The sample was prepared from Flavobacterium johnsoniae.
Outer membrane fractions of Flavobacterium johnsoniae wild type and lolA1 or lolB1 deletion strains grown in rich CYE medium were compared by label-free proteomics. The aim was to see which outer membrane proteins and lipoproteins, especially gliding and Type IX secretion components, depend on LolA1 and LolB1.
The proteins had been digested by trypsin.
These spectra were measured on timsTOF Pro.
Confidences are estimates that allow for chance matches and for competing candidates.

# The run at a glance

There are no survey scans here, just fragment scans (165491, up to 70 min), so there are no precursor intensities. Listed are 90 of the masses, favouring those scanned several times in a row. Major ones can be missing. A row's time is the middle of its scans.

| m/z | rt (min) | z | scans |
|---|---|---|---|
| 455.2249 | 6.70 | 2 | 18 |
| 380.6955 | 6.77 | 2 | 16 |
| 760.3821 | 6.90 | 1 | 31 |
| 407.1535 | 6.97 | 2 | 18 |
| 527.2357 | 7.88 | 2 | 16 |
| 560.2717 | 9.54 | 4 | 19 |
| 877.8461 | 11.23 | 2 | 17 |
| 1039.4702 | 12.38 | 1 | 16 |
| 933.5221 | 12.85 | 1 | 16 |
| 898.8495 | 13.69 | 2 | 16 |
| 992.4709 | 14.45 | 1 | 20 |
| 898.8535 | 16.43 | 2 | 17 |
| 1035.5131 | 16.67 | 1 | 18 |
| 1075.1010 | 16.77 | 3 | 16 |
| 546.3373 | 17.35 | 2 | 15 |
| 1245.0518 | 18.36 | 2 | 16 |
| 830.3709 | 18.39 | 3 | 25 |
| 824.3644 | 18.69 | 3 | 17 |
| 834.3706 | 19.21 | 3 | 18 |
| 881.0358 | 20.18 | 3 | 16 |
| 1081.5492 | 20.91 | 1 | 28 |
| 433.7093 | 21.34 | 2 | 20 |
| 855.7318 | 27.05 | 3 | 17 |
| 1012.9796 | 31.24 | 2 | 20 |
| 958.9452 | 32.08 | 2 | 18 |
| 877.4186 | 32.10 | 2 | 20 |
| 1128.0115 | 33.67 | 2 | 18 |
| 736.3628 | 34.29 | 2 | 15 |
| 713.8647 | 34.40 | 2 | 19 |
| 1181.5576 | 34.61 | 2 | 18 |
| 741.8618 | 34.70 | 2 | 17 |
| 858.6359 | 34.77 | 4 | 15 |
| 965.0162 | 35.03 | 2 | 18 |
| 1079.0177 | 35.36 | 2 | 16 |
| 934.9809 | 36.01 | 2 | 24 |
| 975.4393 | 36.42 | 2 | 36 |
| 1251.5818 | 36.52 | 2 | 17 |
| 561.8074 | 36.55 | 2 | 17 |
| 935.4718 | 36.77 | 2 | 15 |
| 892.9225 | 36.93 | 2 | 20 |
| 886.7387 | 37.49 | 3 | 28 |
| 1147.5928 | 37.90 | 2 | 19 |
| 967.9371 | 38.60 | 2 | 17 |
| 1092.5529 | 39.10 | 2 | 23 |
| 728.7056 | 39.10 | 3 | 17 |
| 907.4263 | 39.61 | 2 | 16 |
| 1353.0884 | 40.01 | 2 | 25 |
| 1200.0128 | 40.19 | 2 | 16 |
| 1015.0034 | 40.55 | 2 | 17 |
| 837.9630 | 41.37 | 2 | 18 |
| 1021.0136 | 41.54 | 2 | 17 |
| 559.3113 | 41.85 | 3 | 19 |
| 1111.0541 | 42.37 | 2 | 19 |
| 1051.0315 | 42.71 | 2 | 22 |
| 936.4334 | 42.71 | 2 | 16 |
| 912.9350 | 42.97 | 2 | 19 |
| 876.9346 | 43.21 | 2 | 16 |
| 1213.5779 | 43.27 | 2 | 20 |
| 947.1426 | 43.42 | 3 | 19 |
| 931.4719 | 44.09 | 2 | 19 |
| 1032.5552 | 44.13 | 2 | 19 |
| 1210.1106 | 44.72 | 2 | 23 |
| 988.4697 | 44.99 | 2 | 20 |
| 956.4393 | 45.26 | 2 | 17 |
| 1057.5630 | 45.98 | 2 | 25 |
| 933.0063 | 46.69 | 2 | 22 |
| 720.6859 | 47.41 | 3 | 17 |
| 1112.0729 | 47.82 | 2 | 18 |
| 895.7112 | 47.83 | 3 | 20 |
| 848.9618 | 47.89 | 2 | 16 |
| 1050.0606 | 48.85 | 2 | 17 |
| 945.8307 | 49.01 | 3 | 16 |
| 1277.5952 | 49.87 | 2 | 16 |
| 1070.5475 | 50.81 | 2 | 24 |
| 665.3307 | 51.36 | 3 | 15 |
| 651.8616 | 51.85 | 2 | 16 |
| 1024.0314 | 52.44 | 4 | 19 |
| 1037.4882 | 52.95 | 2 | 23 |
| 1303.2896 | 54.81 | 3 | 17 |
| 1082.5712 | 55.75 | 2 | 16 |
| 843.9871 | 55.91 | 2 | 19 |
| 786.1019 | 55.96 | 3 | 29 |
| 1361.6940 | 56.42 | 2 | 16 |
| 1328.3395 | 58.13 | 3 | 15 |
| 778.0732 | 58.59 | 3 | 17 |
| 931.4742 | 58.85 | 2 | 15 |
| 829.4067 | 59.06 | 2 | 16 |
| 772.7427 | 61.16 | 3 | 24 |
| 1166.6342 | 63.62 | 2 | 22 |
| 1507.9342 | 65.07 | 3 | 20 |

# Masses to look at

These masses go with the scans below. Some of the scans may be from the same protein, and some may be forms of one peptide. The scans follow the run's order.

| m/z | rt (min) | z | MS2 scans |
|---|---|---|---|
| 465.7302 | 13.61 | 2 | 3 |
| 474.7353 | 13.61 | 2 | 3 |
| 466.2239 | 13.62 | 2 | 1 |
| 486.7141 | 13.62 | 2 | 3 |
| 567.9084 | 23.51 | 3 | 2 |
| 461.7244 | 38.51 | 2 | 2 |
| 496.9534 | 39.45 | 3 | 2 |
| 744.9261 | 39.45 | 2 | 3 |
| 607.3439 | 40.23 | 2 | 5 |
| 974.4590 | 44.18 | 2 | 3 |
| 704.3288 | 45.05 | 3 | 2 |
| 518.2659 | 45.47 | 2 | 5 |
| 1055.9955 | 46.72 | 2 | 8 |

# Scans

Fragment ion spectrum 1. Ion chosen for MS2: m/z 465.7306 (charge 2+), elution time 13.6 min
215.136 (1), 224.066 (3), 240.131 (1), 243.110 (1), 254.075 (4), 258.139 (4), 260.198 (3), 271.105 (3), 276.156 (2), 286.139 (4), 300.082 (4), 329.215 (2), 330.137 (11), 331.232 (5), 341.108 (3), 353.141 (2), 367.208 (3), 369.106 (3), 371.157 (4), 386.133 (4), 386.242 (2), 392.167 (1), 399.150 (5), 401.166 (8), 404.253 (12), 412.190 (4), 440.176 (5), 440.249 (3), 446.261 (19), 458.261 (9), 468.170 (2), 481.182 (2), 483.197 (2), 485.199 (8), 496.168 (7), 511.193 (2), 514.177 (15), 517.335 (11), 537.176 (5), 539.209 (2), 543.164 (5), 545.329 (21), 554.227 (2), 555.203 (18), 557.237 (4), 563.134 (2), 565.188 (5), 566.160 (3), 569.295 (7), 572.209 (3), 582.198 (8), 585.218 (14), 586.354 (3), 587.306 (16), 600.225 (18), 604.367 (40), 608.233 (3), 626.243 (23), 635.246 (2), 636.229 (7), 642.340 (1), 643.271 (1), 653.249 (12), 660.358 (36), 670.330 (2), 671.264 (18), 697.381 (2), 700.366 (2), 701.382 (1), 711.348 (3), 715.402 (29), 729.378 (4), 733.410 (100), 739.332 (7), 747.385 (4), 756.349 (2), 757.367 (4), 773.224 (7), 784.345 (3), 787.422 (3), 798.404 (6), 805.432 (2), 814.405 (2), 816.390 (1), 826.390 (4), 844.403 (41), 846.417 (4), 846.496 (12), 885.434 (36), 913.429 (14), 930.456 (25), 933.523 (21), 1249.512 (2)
Potential peptides:
- NS(-h2o)SDVDAIK (likely)
- NSS(-h2o)DVDAIK (long shot)
The doubt is over which residue is modified.
From: Outer membrane protein beta-barrel domain-containing protein (SAMN05444388_10248, A0A1M5ICY0)
Annotation under the best match: 243.11 -> a3, 254.08 -> b3-17, 260.20 -> y2, 271.11 -> b3, 286.14 -> internal VDA, 331.23 -> y3, 369.11 -> b4-17, 371.16 -> internal S(-h2o)SDV, 386.13 -> b4, 401.17 -> internal DVDA, 446.26 -> y4, 468.17 -> b5-17, 485.20 -> b5, 545.33 -> y5, 600.23 -> b6, 642.34 -> y6-18, 643.27 -> a7, 653.25 -> b7-18, 660.36 -> y6, 671.26 -> b7, 729.38 -> y7-18, 747.39 -> y7, 756.35 -> a8, 784.35 -> b8, 798.40 -> y8-18, 930.46 -> prec

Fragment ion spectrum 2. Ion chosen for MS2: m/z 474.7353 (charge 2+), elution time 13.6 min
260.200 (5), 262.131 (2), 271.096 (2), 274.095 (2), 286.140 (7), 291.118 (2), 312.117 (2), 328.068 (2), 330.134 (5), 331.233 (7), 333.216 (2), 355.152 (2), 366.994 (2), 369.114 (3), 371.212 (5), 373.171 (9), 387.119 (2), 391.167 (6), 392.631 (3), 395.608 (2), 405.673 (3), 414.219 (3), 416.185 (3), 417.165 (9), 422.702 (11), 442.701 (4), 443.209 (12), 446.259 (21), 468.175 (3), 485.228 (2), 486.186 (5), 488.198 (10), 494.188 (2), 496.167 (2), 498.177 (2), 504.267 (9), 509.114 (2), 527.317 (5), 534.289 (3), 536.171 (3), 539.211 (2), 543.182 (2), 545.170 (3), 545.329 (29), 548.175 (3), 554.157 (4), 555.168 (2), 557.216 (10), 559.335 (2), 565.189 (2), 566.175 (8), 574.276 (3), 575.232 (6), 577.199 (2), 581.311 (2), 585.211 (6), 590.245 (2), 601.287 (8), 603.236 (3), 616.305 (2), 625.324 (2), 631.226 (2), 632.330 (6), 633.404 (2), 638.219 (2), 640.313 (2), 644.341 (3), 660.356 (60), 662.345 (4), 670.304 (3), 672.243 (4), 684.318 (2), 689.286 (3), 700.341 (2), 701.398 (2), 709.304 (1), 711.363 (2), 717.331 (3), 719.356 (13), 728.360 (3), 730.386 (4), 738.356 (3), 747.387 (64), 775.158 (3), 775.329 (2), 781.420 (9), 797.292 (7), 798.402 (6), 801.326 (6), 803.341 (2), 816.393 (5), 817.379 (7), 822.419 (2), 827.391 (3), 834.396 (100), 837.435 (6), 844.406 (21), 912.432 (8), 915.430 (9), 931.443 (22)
Potential peptides:
- NSSDVDAIK (near certain)
From: Outer membrane protein beta-barrel domain-containing protein (SAMN05444388_10248, A0A1M5ICY0)
Annotation: 260.20 -> y2, 286.14 -> internal VDA, 331.23 -> y3, 387.12 -> b4-17, 446.26 -> y4, 486.19 -> b5-17, 527.32 -> y5-18, 545.33 -> y5, 660.36 -> y6, 672.24 -> b7-17, 747.39 -> y7

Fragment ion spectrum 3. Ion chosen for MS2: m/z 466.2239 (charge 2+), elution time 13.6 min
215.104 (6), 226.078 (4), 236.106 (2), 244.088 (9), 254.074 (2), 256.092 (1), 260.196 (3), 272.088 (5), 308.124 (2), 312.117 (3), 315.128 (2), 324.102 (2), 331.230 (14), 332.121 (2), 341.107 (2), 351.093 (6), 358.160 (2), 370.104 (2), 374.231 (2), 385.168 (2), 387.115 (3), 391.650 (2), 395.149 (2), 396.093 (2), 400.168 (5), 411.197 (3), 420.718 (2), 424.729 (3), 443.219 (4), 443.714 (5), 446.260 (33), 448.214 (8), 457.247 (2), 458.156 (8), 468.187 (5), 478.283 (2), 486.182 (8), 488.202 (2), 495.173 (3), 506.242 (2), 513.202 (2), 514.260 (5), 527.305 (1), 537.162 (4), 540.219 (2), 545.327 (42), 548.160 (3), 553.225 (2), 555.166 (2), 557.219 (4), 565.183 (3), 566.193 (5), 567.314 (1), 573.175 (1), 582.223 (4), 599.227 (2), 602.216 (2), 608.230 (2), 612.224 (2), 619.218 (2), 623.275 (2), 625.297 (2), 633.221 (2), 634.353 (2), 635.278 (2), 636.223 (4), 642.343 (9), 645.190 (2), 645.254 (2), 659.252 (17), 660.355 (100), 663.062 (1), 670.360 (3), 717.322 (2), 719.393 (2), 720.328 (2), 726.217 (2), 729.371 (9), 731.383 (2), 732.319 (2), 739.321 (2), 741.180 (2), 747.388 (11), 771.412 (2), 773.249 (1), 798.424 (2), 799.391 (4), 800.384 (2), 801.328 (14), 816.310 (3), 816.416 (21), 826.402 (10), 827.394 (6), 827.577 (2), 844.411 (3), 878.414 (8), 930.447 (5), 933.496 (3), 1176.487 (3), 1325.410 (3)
Against scan 2, the neutral mass is about 17.02 Da lighter. The peaks in common include scan 2's y2, y3, y4, y5, y6 and y7.
Potential peptides:
- N(-nh3)SSDVDAIK (likely)
From: Outer membrane protein beta-barrel domain-containing protein (SAMN05444388_10248, A0A1M5ICY0), if the peptide is right
Annotation: 215.10 -> internal DV, 254.07 -> b3-18, 260.20 -> y2, 272.09 -> b3, 331.23 -> y3, 387.12 -> b4, 446.26 -> y4, 486.18 -> b5, 545.33 -> y5, 642.34 -> y6-18, 660.36 -> y6, 729.37 -> y7-18, 747.39 -> y7, 816.42 -> y8-18

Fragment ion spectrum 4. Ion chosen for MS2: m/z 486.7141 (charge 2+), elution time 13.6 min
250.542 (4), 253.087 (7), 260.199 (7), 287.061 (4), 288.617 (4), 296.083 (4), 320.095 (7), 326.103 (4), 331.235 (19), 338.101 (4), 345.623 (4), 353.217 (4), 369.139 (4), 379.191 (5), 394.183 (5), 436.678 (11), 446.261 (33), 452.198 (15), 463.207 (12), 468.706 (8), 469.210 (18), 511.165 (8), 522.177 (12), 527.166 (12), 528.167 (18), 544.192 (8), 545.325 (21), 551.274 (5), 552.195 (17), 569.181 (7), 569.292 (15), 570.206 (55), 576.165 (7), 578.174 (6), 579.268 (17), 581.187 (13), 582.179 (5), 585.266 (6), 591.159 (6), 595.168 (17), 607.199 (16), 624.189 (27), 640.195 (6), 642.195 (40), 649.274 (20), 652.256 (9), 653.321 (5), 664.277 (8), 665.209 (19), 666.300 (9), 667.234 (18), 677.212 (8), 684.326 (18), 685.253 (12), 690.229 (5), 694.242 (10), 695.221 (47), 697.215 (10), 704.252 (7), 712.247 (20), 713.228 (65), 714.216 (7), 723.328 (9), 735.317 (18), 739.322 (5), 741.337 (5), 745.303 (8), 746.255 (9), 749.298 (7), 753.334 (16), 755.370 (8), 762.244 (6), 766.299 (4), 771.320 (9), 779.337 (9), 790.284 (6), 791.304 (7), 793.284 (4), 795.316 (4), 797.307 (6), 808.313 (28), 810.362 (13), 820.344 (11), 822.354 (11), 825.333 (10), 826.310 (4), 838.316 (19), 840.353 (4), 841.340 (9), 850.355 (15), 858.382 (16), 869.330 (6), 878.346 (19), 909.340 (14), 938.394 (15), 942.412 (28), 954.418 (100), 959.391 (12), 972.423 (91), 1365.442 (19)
Relative to scan 2, the neutral mass is about 23.96 Da heavier. Shared peaks include scan 2's y2, y3, y4 and y5. Moved by the same mass: that scan's y6 to 684.33.
Potential peptides:
- NSSDVDAIK, carrying an aluminium ion in place of three protons (+23.958 Da) at an undetermined site (very likely)
From: Outer membrane protein beta-barrel domain-containing protein (SAMN05444388_10248, A0A1M5ICY0)
Annotation: 260.20 -> y2, 331.24 -> y3, 446.26 -> y4, 527.17 -> b5, 545.33 -> y5, 624.19 -> b6-18, 642.20 -> b6, 666.30 -> y6-18, 684.33 -> y6, 695.22 -> b7-18, 713.23 -> b7, 753.33 -> y7-18, 808.31 -> b8-18, 826.31 -> b8, 840.35 -> y8-18, 841.34 -> y8-17, 858.38 -> y8, 972.42 -> prec

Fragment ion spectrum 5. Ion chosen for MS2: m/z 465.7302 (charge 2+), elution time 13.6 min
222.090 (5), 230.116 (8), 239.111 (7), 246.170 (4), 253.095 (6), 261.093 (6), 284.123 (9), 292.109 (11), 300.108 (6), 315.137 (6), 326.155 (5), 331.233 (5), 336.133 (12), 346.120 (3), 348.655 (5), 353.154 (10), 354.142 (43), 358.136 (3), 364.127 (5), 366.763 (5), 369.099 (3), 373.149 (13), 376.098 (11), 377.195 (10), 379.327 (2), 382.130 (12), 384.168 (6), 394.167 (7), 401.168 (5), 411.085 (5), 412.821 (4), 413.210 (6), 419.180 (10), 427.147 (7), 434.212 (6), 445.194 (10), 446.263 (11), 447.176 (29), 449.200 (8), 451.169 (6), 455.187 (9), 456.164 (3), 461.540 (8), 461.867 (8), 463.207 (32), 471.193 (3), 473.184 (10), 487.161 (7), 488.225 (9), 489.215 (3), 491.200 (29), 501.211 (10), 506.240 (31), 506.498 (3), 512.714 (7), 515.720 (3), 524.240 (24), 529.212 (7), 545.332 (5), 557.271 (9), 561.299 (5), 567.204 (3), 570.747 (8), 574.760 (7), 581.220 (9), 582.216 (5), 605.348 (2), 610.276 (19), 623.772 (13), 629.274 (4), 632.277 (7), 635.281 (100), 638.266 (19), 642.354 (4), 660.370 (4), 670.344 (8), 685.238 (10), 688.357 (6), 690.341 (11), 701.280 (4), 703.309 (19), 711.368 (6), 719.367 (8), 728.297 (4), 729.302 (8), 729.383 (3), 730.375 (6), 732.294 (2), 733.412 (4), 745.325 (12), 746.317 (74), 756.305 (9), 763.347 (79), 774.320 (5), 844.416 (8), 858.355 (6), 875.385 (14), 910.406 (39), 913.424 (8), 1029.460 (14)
Potential peptides:
- NSS(-h2o)DVDAIK (long shot)
- NS(-h2o)SDVDAIK (long shot)
The doubt is over which residue is modified.
From: Outer membrane protein beta-barrel domain-containing protein (SAMN05444388_10248, A0A1M5ICY0), if the peptide is right
Annotation under the best match: 253.10 -> b3-18, 331.23 -> y3, 369.10 -> b4-17, 446.26 -> y4, 545.33 -> y5, 582.22 -> b6-18, 642.35 -> y6-18, 711.37 -> y7-18, 729.38 -> y7

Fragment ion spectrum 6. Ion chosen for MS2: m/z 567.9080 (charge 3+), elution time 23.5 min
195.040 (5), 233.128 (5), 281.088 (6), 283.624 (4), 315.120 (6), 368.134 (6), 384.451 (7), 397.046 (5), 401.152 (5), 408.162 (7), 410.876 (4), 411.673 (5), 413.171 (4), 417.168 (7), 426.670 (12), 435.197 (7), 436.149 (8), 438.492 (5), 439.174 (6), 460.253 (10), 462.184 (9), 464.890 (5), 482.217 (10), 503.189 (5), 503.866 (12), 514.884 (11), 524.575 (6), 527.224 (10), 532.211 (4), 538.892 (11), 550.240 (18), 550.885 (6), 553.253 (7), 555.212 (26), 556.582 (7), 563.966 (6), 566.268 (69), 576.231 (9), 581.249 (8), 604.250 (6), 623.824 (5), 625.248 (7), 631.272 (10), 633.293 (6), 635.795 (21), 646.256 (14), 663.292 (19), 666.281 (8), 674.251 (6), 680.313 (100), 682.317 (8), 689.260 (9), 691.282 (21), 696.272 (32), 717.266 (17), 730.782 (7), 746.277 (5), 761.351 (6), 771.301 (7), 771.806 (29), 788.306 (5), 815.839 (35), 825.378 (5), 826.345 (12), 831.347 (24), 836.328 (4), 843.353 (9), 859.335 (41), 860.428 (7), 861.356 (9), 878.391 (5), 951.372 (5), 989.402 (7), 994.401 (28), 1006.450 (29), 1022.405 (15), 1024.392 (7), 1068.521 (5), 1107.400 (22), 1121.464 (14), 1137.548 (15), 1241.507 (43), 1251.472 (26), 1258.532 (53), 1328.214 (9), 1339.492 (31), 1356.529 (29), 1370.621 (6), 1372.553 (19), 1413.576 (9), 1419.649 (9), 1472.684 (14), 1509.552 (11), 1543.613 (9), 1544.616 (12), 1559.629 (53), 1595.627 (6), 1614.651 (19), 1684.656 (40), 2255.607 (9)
Potential peptides:
- AAWDHDYYNNNYR (near certain)
From: Outer membrane protein beta-barrel domain-containing protein (SAMN05444388_10248, A0A1M5ICY0)
Annotation: 435.20 -> y3-17, 439.17 -> internal WDH, 553.25 -> a5, 566.27 -> y4, 581.25 -> b5, 663.29 -> y5-17, 674.25 -> b11-17(2+), 680.31 -> y5, 696.27 -> b6, 771.30 -> y11-18(2+), 771.81 -> y11-17(2+), 815.84 -> y12(2+), 826.35 -> y6-17, 831.35 -> a7, 859.34 -> b7, 989.40 -> y7-17, 994.40 -> a8, 1006.45 -> y7, 1022.41 -> b8, 1121.46 -> y8, 1241.51 -> y9-17, 1258.53 -> y9, 1356.53 -> y10-17, 1559.63 -> y11

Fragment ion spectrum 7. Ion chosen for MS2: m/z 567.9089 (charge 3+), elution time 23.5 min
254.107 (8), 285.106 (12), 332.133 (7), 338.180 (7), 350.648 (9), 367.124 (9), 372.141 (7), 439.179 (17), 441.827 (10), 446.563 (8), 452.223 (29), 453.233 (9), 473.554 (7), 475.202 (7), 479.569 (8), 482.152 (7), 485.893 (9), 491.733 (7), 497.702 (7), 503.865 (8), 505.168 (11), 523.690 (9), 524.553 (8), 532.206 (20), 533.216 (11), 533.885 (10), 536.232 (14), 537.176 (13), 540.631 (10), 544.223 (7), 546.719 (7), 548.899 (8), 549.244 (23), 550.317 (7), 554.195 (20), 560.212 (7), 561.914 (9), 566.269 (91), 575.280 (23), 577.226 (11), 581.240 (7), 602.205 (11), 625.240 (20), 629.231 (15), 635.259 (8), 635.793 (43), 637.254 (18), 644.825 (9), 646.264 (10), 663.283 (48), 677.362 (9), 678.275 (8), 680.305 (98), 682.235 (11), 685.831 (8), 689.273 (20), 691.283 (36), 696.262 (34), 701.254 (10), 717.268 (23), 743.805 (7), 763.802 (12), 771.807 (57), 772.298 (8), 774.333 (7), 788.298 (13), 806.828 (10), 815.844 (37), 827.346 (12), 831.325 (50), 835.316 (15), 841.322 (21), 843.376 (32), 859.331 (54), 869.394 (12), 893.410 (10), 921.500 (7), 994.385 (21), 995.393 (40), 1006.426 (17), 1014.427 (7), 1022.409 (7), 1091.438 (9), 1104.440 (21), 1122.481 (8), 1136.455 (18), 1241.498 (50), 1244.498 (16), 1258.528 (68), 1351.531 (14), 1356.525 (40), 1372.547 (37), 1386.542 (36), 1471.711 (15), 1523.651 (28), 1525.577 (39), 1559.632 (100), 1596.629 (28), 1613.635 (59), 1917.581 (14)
The same precursor as scan 6 and at about the same time. The peaks in common include that scan's b6, b7, b8, y4, y5, y9, y11 and y12(2+).
Potential peptides:
- AAWDHDYYNNNYR (near certain)
From: Outer membrane protein beta-barrel domain-containing protein (SAMN05444388_10248, A0A1M5ICY0)
Annotation: 338.18 -> y2, 452.22 -> y3, 544.22 -> y12(3+), 549.24 -> y4-17, 554.20 -> internal WDHD, 560.21 -> b9-17(2+), 566.27 -> y4, 581.24 -> b5, 663.28 -> y5-17, 678.28 -> b6-18, 680.31 -> y5, 696.26 -> b6, 771.81 -> y11-17(2+), 806.83 -> y12-18(2+), 815.84 -> y12(2+), 841.32 -> b7-18, 843.38 -> y6, 859.33 -> b7, 1006.43 -> y7, 1022.41 -> b8, 1104.44 -> y8-17, 1136.46 -> b9, 1241.50 -> y9-17, 1258.53 -> y9, 1356.53 -> y10-17, 1559.63 -> y11, 1613.64 -> y12-17

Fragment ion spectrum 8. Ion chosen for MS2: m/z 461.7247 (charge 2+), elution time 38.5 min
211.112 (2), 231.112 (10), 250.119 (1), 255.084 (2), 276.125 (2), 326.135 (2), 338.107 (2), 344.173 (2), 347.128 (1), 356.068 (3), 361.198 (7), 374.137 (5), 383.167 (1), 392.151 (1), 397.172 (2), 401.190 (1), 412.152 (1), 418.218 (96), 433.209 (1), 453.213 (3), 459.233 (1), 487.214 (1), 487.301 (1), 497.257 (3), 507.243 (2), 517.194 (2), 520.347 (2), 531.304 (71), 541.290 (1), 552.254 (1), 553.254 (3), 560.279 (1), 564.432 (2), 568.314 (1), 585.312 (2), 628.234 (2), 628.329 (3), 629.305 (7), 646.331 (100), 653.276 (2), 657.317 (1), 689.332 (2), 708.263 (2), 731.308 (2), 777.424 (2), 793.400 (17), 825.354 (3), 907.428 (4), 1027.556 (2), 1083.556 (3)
Potential peptides:
- EFDLGWR (near certain)
From: Outer membrane protein beta-barrel domain-containing protein (SAMN05444388_10248, A0A1M5ICY0)
Annotation: 344.17 -> y2-17, 361.20 -> y2, 374.14 -> b3-18, 401.19 -> y3-17, 418.22 -> y3, 433.21 -> internal FDLG, 453.21 -> prec-17(2+), 487.21 -> b4-18, 531.30 -> y4, 629.31 -> y5-17, 646.33 -> y5, 793.40 -> y6

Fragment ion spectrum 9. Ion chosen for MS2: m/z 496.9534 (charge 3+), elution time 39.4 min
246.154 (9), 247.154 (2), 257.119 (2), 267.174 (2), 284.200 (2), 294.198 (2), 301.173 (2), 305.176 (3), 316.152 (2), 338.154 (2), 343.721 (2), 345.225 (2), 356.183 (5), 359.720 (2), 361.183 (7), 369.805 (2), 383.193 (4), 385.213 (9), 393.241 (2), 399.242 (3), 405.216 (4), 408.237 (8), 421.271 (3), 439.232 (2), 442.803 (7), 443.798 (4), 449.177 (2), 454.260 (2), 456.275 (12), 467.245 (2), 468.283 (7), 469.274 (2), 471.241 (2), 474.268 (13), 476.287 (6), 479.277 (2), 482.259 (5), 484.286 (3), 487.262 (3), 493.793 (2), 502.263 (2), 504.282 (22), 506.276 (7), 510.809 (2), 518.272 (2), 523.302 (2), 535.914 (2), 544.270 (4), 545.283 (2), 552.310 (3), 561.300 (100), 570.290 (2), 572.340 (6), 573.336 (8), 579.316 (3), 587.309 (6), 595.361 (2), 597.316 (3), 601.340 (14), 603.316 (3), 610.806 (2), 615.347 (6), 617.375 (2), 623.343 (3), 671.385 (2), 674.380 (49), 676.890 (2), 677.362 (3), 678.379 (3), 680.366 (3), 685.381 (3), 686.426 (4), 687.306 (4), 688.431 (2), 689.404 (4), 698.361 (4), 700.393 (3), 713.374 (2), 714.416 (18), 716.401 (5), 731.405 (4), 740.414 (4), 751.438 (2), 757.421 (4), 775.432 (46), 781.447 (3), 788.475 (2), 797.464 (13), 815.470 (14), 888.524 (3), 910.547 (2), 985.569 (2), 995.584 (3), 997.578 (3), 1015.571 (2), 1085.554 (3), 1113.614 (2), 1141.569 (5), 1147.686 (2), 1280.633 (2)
Potential peptides:
- FKEVPITLSLDAR (near certain)
From: Outer membrane protein beta-barrel domain-containing protein (SAMN05444388_10248, A0A1M5ICY0)
Annotation: 246.15 -> y2, 301.17 -> b5(2+), 316.15 -> internal SLD, 361.18 -> y3, 405.22 -> b3, 408.24 -> b7(2+), 474.27 -> y4, 476.29 -> a4, 484.29 -> y9-18(2+), 487.26 -> b4-17, 504.28 -> b4, 544.27 -> y5-17, 561.30 -> y5, 573.34 -> a5, 601.34 -> b5, 671.39 -> y12(2+), 674.38 -> y6, 686.43 -> a6, 714.42 -> b6, 757.42 -> y7-18, 775.43 -> y7, 797.46 -> b7-18, 815.47 -> b7, 888.52 -> y8, 910.55 -> b8-18, 985.57 -> y9, 997.58 -> b9-18, 1015.57 -> b9

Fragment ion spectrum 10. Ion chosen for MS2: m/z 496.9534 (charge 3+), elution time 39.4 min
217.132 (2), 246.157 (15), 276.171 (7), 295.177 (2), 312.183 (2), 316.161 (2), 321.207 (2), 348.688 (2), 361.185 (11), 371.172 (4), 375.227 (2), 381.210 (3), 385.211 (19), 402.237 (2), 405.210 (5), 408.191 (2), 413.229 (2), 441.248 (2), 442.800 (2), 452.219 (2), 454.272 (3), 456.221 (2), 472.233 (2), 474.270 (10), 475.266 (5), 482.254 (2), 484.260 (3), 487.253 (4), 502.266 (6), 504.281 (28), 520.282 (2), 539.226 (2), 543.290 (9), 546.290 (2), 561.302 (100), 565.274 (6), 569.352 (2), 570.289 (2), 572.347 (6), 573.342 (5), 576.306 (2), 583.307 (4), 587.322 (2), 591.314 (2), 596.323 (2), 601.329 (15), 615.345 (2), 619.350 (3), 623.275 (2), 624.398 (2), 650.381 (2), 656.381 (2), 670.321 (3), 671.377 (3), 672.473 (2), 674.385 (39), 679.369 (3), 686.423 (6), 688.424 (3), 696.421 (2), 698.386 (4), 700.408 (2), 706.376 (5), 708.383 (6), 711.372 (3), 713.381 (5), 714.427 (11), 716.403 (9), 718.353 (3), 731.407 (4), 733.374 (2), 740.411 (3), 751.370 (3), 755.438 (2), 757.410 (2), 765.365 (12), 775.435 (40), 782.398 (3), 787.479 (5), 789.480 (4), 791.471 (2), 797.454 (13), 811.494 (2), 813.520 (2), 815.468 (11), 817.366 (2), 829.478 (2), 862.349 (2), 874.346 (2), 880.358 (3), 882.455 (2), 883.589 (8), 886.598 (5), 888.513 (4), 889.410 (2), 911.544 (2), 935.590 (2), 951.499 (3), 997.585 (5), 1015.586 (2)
Same precursor as scan 9 and at about the same time. The peaks in common include that scan's b9, y2, y3, y4, y5, y6, y7 and y8.
Potential peptides:
- FKEVPITLSLDAR (near certain)
From: Outer membrane protein beta-barrel domain-containing protein (SAMN05444388_10248, A0A1M5ICY0)
Annotation: 246.16 -> y2, 276.17 -> b2, 361.19 -> y3, 405.21 -> b3, 474.27 -> y4, 487.25 -> b4-17, 504.28 -> b4, 543.29 -> y5-18, 561.30 -> y5, 573.34 -> a5, 601.33 -> b5, 656.38 -> y6-18, 674.39 -> y6, 686.42 -> a6, 714.43 -> b6, 775.44 -> y7, 787.48 -> a7, 797.45 -> b7-18, 815.47 -> b7, 888.51 -> y8, 997.59 -> b9-18, 1015.59 -> b9

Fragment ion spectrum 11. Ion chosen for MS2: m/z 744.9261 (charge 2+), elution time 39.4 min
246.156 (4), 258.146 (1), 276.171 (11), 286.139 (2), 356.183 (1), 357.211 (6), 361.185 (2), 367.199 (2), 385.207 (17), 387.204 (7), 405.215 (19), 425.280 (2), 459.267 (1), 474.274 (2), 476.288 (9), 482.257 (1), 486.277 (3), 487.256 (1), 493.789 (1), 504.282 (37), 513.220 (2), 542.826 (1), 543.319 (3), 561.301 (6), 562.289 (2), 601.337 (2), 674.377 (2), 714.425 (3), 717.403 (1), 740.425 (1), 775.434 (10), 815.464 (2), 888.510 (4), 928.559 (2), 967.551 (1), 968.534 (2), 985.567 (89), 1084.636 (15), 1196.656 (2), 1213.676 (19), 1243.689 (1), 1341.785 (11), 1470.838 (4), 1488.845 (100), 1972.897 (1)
The same neutral mass as scan 9, at another charge and at about the same time. The peaks in common include that scan's y2, y3, y4, y5, y6, y7, y8 and y9.
Potential peptides:
- FKEVPITLSLDAR (near certain)
From: Outer membrane protein beta-barrel domain-containing protein (SAMN05444388_10248, A0A1M5ICY0)
Annotation: 246.16 -> y2, 258.15 -> internal KE, 276.17 -> b2, 357.21 -> internal KEV, 361.19 -> y3, 387.20 -> b3-18, 405.22 -> b3, 425.28 -> internal PITL, 474.27 -> y4, 476.29 -> a4, 486.28 -> b4-18, 487.26 -> b4-17, 504.28 -> b4, 542.83 -> y10(2+), 561.30 -> y5, 601.34 -> b5, 674.38 -> y6, 714.43 -> b6, 775.43 -> y7, 815.46 -> b7, 888.51 -> y8, 928.56 -> b8, 967.55 -> y9-18, 968.53 -> y9-17, 985.57 -> y9, 1084.64 -> y10, 1196.66 -> y11-17, 1213.68 -> y11, 1243.69 -> b11, 1341.79 -> y12, 1488.85 -> prec

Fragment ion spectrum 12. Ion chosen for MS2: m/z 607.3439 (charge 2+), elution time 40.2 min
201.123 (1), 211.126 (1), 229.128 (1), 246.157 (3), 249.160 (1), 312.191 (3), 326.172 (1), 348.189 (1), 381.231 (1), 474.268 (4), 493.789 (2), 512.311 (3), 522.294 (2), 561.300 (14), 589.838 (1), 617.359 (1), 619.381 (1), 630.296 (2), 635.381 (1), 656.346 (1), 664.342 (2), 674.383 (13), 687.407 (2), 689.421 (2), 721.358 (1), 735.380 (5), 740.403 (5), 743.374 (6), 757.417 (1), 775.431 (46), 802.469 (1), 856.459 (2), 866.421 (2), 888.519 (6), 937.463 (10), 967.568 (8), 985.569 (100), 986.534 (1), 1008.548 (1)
Against scan 11, the neutral mass is about 275.16 Da lighter. Recurring here: that scan's y2, y4, y5, y6, y7, y8 and y9. Shifted by that mass: scan 11's b5 to 326.17 (b3 here).
Potential peptides:
- EVPITLSLDAR (near certain)
From: Outer membrane protein beta-barrel domain-containing protein (SAMN05444388_10248, A0A1M5ICY0)
Annotation: 201.12 -> a2, 229.13 -> y2-17, 246.16 -> y2, 312.19 -> internal PIT, 326.17 -> b3, 474.27 -> y4, 512.31 -> internal PITLS, 522.29 -> b5-18, 561.30 -> y5, 635.38 -> b6-18, 674.38 -> y6, 757.42 -> y7-18, 775.43 -> y7, 888.52 -> y8, 967.57 -> y9-18, 985.57 -> y9

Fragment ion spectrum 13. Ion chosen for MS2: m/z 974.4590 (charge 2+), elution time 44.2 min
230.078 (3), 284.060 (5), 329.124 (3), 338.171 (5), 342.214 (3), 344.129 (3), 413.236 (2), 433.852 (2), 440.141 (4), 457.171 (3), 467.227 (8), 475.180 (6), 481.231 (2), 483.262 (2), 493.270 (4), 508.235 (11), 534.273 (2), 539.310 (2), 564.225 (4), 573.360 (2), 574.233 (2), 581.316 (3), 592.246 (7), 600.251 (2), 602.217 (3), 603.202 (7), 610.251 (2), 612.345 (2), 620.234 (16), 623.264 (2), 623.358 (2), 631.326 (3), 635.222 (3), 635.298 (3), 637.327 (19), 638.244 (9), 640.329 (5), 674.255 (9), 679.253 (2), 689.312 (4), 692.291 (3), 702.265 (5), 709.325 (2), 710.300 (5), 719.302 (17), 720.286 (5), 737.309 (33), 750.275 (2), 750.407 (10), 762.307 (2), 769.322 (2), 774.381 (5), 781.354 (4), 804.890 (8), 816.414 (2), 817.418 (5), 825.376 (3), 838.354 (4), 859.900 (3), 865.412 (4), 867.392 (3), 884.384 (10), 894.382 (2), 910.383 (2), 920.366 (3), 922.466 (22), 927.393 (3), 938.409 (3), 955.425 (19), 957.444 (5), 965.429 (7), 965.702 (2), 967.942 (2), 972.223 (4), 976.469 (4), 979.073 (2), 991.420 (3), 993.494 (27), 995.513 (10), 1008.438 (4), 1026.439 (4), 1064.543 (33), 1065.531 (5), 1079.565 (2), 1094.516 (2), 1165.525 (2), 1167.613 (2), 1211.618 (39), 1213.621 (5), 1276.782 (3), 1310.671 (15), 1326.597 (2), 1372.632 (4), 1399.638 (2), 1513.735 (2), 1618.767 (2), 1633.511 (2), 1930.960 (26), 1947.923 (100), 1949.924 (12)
Potential peptides:
- NDSGTYVFAAGDIGIEYR (near certain)
From: Outer membrane protein beta-barrel domain-containing protein (SAMN05444388_10248, A0A1M5ICY0)
Annotation: 230.08 -> b2, 457.17 -> b5-18, 467.23 -> y3, 475.18 -> b5, 610.25 -> a6, 620.23 -> b6-18, 637.33 -> y5, 638.24 -> b6, 719.30 -> b7-18, 720.29 -> b7-17, 737.31 -> b7, 750.41 -> y6, 816.41 -> y15(2+), 884.38 -> b8, 922.47 -> y8, 955.43 -> b9, 976.47 -> y9-17, 993.49 -> y9, 1008.44 -> b10-18, 1026.44 -> b10, 1064.54 -> y10, 1211.62 -> y11, 1310.67 -> y12, 1947.92 -> prec

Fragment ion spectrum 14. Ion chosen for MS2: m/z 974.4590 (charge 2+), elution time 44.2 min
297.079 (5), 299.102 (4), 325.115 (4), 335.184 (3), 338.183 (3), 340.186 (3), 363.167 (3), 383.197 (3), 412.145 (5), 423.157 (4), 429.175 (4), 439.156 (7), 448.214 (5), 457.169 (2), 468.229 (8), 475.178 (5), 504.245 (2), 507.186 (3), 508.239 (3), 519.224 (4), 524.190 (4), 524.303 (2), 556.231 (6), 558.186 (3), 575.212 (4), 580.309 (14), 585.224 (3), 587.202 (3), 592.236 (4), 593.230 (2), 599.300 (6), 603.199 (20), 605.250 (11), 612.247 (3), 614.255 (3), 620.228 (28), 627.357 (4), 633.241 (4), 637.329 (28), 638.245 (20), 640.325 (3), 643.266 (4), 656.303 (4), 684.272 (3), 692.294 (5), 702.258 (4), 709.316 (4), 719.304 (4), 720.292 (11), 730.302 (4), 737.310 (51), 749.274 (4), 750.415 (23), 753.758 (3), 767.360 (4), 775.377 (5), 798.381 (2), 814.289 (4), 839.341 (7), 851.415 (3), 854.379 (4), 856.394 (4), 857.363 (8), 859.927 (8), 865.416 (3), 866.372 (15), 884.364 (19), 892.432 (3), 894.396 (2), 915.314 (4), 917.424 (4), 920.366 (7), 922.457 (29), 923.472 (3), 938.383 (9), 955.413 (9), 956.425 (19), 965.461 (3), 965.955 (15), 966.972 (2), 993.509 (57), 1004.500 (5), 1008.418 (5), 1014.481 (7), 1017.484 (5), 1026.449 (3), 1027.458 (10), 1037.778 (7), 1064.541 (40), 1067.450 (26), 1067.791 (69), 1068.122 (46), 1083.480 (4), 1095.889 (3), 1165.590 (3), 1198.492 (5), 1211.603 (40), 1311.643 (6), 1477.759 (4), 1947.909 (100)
The same precursor as scan 13 and at about the same time. The peaks in common include that scan's b9, b10, y5, y6, y8, y9, y10 and y11.
Potential peptides:
- NDSGTYVFAAGDIGIEYR (near certain)
From: Outer membrane protein beta-barrel domain-containing protein (SAMN05444388_10248, A0A1M5ICY0)
Annotation: 299.10 -> b3-18, 338.18 -> y2, 457.17 -> b5-18, 475.18 -> b5, 580.31 -> y4, 620.23 -> b6-18, 637.33 -> y5, 638.25 -> b6, 709.32 -> a7, 719.30 -> b7-18, 720.29 -> b7-17, 737.31 -> b7, 750.42 -> y6, 851.42 -> y16-17(2+), 859.93 -> y16(2+), 866.37 -> b8-18, 884.36 -> b8, 917.42 -> y17(2+), 922.46 -> y8, 938.38 -> b9-17, 955.41 -> b9, 965.46 -> prec-18(2+), 965.96 -> prec-17(2+), 993.51 -> y9, 1026.45 -> b10, 1064.54 -> y10, 1083.48 -> b11, 1198.49 -> b12, 1211.60 -> y11, 1947.91 -> prec

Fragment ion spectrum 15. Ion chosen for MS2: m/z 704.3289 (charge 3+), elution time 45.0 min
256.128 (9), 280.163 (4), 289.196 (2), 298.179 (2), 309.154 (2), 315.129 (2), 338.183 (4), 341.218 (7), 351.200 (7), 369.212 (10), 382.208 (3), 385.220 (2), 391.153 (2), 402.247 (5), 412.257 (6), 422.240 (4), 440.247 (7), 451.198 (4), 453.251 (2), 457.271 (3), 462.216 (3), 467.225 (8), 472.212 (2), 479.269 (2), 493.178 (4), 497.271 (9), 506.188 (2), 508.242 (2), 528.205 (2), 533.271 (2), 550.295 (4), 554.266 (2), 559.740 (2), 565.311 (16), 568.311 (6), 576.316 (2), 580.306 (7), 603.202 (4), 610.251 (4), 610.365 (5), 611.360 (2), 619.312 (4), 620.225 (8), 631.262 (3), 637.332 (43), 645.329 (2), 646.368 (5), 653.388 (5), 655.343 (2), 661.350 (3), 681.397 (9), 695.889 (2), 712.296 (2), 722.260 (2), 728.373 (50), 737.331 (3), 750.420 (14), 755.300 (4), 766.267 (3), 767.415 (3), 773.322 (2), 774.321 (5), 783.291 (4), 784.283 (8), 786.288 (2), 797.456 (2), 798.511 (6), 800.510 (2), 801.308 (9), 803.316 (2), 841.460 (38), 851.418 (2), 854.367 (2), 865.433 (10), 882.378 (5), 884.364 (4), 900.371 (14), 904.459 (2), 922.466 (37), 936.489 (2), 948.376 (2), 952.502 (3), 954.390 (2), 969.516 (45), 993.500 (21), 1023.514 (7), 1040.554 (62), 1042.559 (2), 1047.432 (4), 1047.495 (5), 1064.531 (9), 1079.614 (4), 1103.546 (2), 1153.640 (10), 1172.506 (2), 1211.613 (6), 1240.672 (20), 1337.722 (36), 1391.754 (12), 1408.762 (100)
Relative to scan 13, the neutral mass is about 163.06 Da heavier. Recurring here: scan 13's y3, y5, y6, y8, y9, y10 and y11. Shifted by that mass: scan 13's b6 to 801.31 (b7 here), b7 to 900.37 (b8 here), b8 to 1047.43 (b9 here).
Potential peptides:
- YNDSGTYVFAAGDIGIEYR (near certain)
From: Outer membrane protein beta-barrel domain-containing protein (SAMN05444388_10248, A0A1M5ICY0)
Annotation: 315.13 -> internal AAGD, 338.18 -> y2, 467.23 -> y3, 580.31 -> y4, 619.31 -> y5-18, 620.23 -> b6-18, 637.33 -> y5, 728.37 -> y13-18(2+), 750.42 -> y6, 783.29 -> b7-18, 784.28 -> b7-17, 801.31 -> b7, 851.42 -> y16-17(2+), 865.43 -> y7, 882.38 -> b8-18, 900.37 -> b8, 904.46 -> y8-18, 922.47 -> y8, 993.50 -> y9, 1047.43 -> b9, 1047.50 -> y10-17, 1064.53 -> y10, 1172.51 -> b11-17, 1211.61 -> y11
Probably mixed in: APSLAQIYYNLR, 2+, precursor 704.88. Ions: 256.13 -> b3, 369.21 -> b4, 402.25 -> y3, 440.25 -> b5, 565.31 -> y4, 568.31 -> b6, 681.40 -> b7, 841.46 -> y6, 969.52 -> y7, 1040.55 -> y8, 1153.64 -> y9, 1240.67 -> y10, 1337.72 -> y11

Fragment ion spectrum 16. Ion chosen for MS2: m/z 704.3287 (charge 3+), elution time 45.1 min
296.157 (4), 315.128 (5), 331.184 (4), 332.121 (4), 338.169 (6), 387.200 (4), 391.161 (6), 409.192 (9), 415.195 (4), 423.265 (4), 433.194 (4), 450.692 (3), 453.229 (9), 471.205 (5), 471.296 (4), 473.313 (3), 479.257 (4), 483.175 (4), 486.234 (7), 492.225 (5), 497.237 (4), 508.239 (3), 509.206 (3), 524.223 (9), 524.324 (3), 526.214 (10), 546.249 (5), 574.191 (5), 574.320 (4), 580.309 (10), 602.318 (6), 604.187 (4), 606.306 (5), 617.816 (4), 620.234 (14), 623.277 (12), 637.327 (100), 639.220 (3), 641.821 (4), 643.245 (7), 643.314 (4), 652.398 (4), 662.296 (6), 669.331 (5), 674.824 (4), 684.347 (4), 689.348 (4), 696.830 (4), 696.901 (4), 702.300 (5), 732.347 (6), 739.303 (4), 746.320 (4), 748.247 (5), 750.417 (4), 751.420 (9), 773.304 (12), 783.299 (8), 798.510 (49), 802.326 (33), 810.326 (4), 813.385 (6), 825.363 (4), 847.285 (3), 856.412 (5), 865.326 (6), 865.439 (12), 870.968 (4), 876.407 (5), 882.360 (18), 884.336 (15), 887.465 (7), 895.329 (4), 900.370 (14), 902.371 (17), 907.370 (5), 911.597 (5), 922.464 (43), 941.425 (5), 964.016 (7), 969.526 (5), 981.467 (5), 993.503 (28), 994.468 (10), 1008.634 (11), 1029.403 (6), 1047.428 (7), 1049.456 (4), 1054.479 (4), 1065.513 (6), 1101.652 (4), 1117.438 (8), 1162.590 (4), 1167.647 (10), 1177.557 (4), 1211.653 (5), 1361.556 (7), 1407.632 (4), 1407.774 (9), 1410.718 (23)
Same precursor as scan 15 and at about the same time. Shared peaks include scan 15's b8, b9, y4, y5, y6, y7, y8 and y9.
Potential peptides:
- YNDSGTYVFAAGDIGIEYR (very likely)
From: Outer membrane protein beta-barrel domain-containing protein (SAMN05444388_10248, A0A1M5ICY0)
Annotation: 315.13 -> internal AAGD, 453.23 -> y8-17(2+), 580.31 -> y4, 606.31 -> y11(2+), 620.23 -> b6-18, 637.33 -> y5, 750.42 -> y6, 783.30 -> b7-18, 865.44 -> y7, 882.36 -> b8-18, 900.37 -> b8, 922.46 -> y8, 993.50 -> y9, 1047.43 -> b9, 1361.56 -> b13

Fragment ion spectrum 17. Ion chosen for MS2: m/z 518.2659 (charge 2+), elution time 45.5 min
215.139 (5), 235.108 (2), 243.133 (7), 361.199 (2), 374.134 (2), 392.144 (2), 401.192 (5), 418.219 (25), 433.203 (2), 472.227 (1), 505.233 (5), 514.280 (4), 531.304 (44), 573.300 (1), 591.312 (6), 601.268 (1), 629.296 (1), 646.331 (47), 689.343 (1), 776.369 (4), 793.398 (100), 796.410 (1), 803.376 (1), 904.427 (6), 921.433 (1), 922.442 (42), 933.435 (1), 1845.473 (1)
Relative to scan 8, this peptide measures about 113.08 Da heavier. Recurring here: scan 8's y2, y3, y4, y5 and y6.
Potential peptides:
- LEFDLGWR (near certain)
From: Outer membrane protein beta-barrel domain-containing protein (SAMN05444388_10248, A0A1M5ICY0)
Annotation: 215.14 -> a2, 243.13 -> b2, 361.20 -> y2, 374.13 -> internal EFD-18, 392.14 -> internal EFD, 401.19 -> y3-17, 418.22 -> y3, 505.23 -> b4, 514.28 -> y4-17, 531.30 -> y4, 646.33 -> y5, 776.37 -> y6-17, 793.40 -> y6, 904.43 -> y7-18, 922.44 -> y7

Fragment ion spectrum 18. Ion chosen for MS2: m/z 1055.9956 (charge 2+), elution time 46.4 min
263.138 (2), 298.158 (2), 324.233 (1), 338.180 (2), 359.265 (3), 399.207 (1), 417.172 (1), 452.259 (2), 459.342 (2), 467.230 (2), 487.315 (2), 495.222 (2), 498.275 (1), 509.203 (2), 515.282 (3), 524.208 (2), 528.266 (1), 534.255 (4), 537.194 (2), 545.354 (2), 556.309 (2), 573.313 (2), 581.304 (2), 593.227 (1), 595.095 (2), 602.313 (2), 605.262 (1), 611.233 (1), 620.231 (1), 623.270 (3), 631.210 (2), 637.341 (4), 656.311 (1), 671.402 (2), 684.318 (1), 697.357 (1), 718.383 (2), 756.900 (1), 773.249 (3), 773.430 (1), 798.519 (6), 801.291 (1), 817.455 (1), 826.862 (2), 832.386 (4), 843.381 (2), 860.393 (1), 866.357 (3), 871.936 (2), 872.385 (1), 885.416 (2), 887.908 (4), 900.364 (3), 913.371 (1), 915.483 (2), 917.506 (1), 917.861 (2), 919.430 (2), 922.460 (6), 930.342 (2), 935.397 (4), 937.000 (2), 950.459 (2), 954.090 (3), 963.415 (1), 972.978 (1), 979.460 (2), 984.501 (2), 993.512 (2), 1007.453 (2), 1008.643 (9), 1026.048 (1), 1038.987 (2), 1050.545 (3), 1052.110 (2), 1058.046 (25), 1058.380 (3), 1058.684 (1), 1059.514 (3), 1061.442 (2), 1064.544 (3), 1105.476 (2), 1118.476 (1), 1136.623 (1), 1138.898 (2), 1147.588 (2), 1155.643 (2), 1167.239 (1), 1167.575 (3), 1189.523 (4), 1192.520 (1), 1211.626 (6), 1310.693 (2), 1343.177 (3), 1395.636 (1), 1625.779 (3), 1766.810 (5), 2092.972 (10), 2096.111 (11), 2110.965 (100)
Same neutral mass as scan 15, in a different charge state. Recurring here: scan 15's b8, y2, y3, y5, y8, y9, y10 and y11.
Potential peptides:
- YNDSGTYVFAAGDIGIEYR (very likely)
From: Outer membrane protein beta-barrel domain-containing protein (SAMN05444388_10248, A0A1M5ICY0)
Annotation: 338.18 -> y2, 467.23 -> y3, 509.20 -> a5, 537.19 -> b5, 620.23 -> b6-18, 637.34 -> y5, 801.29 -> b7, 872.39 -> a8, 900.36 -> b8, 922.46 -> y8, 993.51 -> y9, 1064.54 -> y10, 1118.48 -> b10, 1189.52 -> b11, 1211.63 -> y11, 1310.69 -> y12

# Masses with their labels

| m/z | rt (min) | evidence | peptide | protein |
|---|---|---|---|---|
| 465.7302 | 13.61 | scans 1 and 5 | NS(-h2o)SDVDAIK (site uncertain) | Outer membrane protein beta-barrel domain-containing protein (A0A1M5ICY0) |
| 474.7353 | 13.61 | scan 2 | NSSDVDAIK | Outer membrane protein beta-barrel domain-containing protein (A0A1M5ICY0) |
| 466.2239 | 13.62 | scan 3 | N(-nh3)SSDVDAIK (uncertain) | Outer membrane protein beta-barrel domain-containing protein (A0A1M5ICY0), if the peptide is right |
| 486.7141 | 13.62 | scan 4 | NSSDVDAIK and an aluminium ion in place of three protons (+23.958 Da), position not fixed by the fragments | Outer membrane protein beta-barrel domain-containing protein (A0A1M5ICY0) |
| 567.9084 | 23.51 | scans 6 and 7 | AAWDHDYYNNNYR | Outer membrane protein beta-barrel domain-containing protein (A0A1M5ICY0) |
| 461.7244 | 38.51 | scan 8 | EFDLGWR | Outer membrane protein beta-barrel domain-containing protein (A0A1M5ICY0) |
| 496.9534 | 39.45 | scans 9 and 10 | FKEVPITLSLDAR | Outer membrane protein beta-barrel domain-containing protein (A0A1M5ICY0) |
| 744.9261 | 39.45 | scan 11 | FKEVPITLSLDAR | Outer membrane protein beta-barrel domain-containing protein (A0A1M5ICY0) |
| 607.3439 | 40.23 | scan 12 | EVPITLSLDAR | Outer membrane protein beta-barrel domain-containing protein (A0A1M5ICY0) |
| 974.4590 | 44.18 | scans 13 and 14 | NDSGTYVFAAGDIGIEYR | Outer membrane protein beta-barrel domain-containing protein (A0A1M5ICY0) |
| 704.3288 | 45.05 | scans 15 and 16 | YNDSGTYVFAAGDIGIEYR | Outer membrane protein beta-barrel domain-containing protein (A0A1M5ICY0) |
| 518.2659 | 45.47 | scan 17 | LEFDLGWR | Outer membrane protein beta-barrel domain-containing protein (A0A1M5ICY0) |
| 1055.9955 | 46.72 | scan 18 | YNDSGTYVFAAGDIGIEYR | Outer membrane protein beta-barrel domain-containing protein (A0A1M5ICY0) |

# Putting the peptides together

- Scans 1, 2, 4, 6, 7, 8, 9, 10, 11, 12, 13, 14, 15, 16, 17 and 18: 8 peptides of Outer membrane protein beta-barrel domain-containing protein (SAMN05444388_10248, A0A1M5ICY0). These scans cover residues 54-70 and 96-140 of its 165 residues. Scans 3 and 5 may belong here too.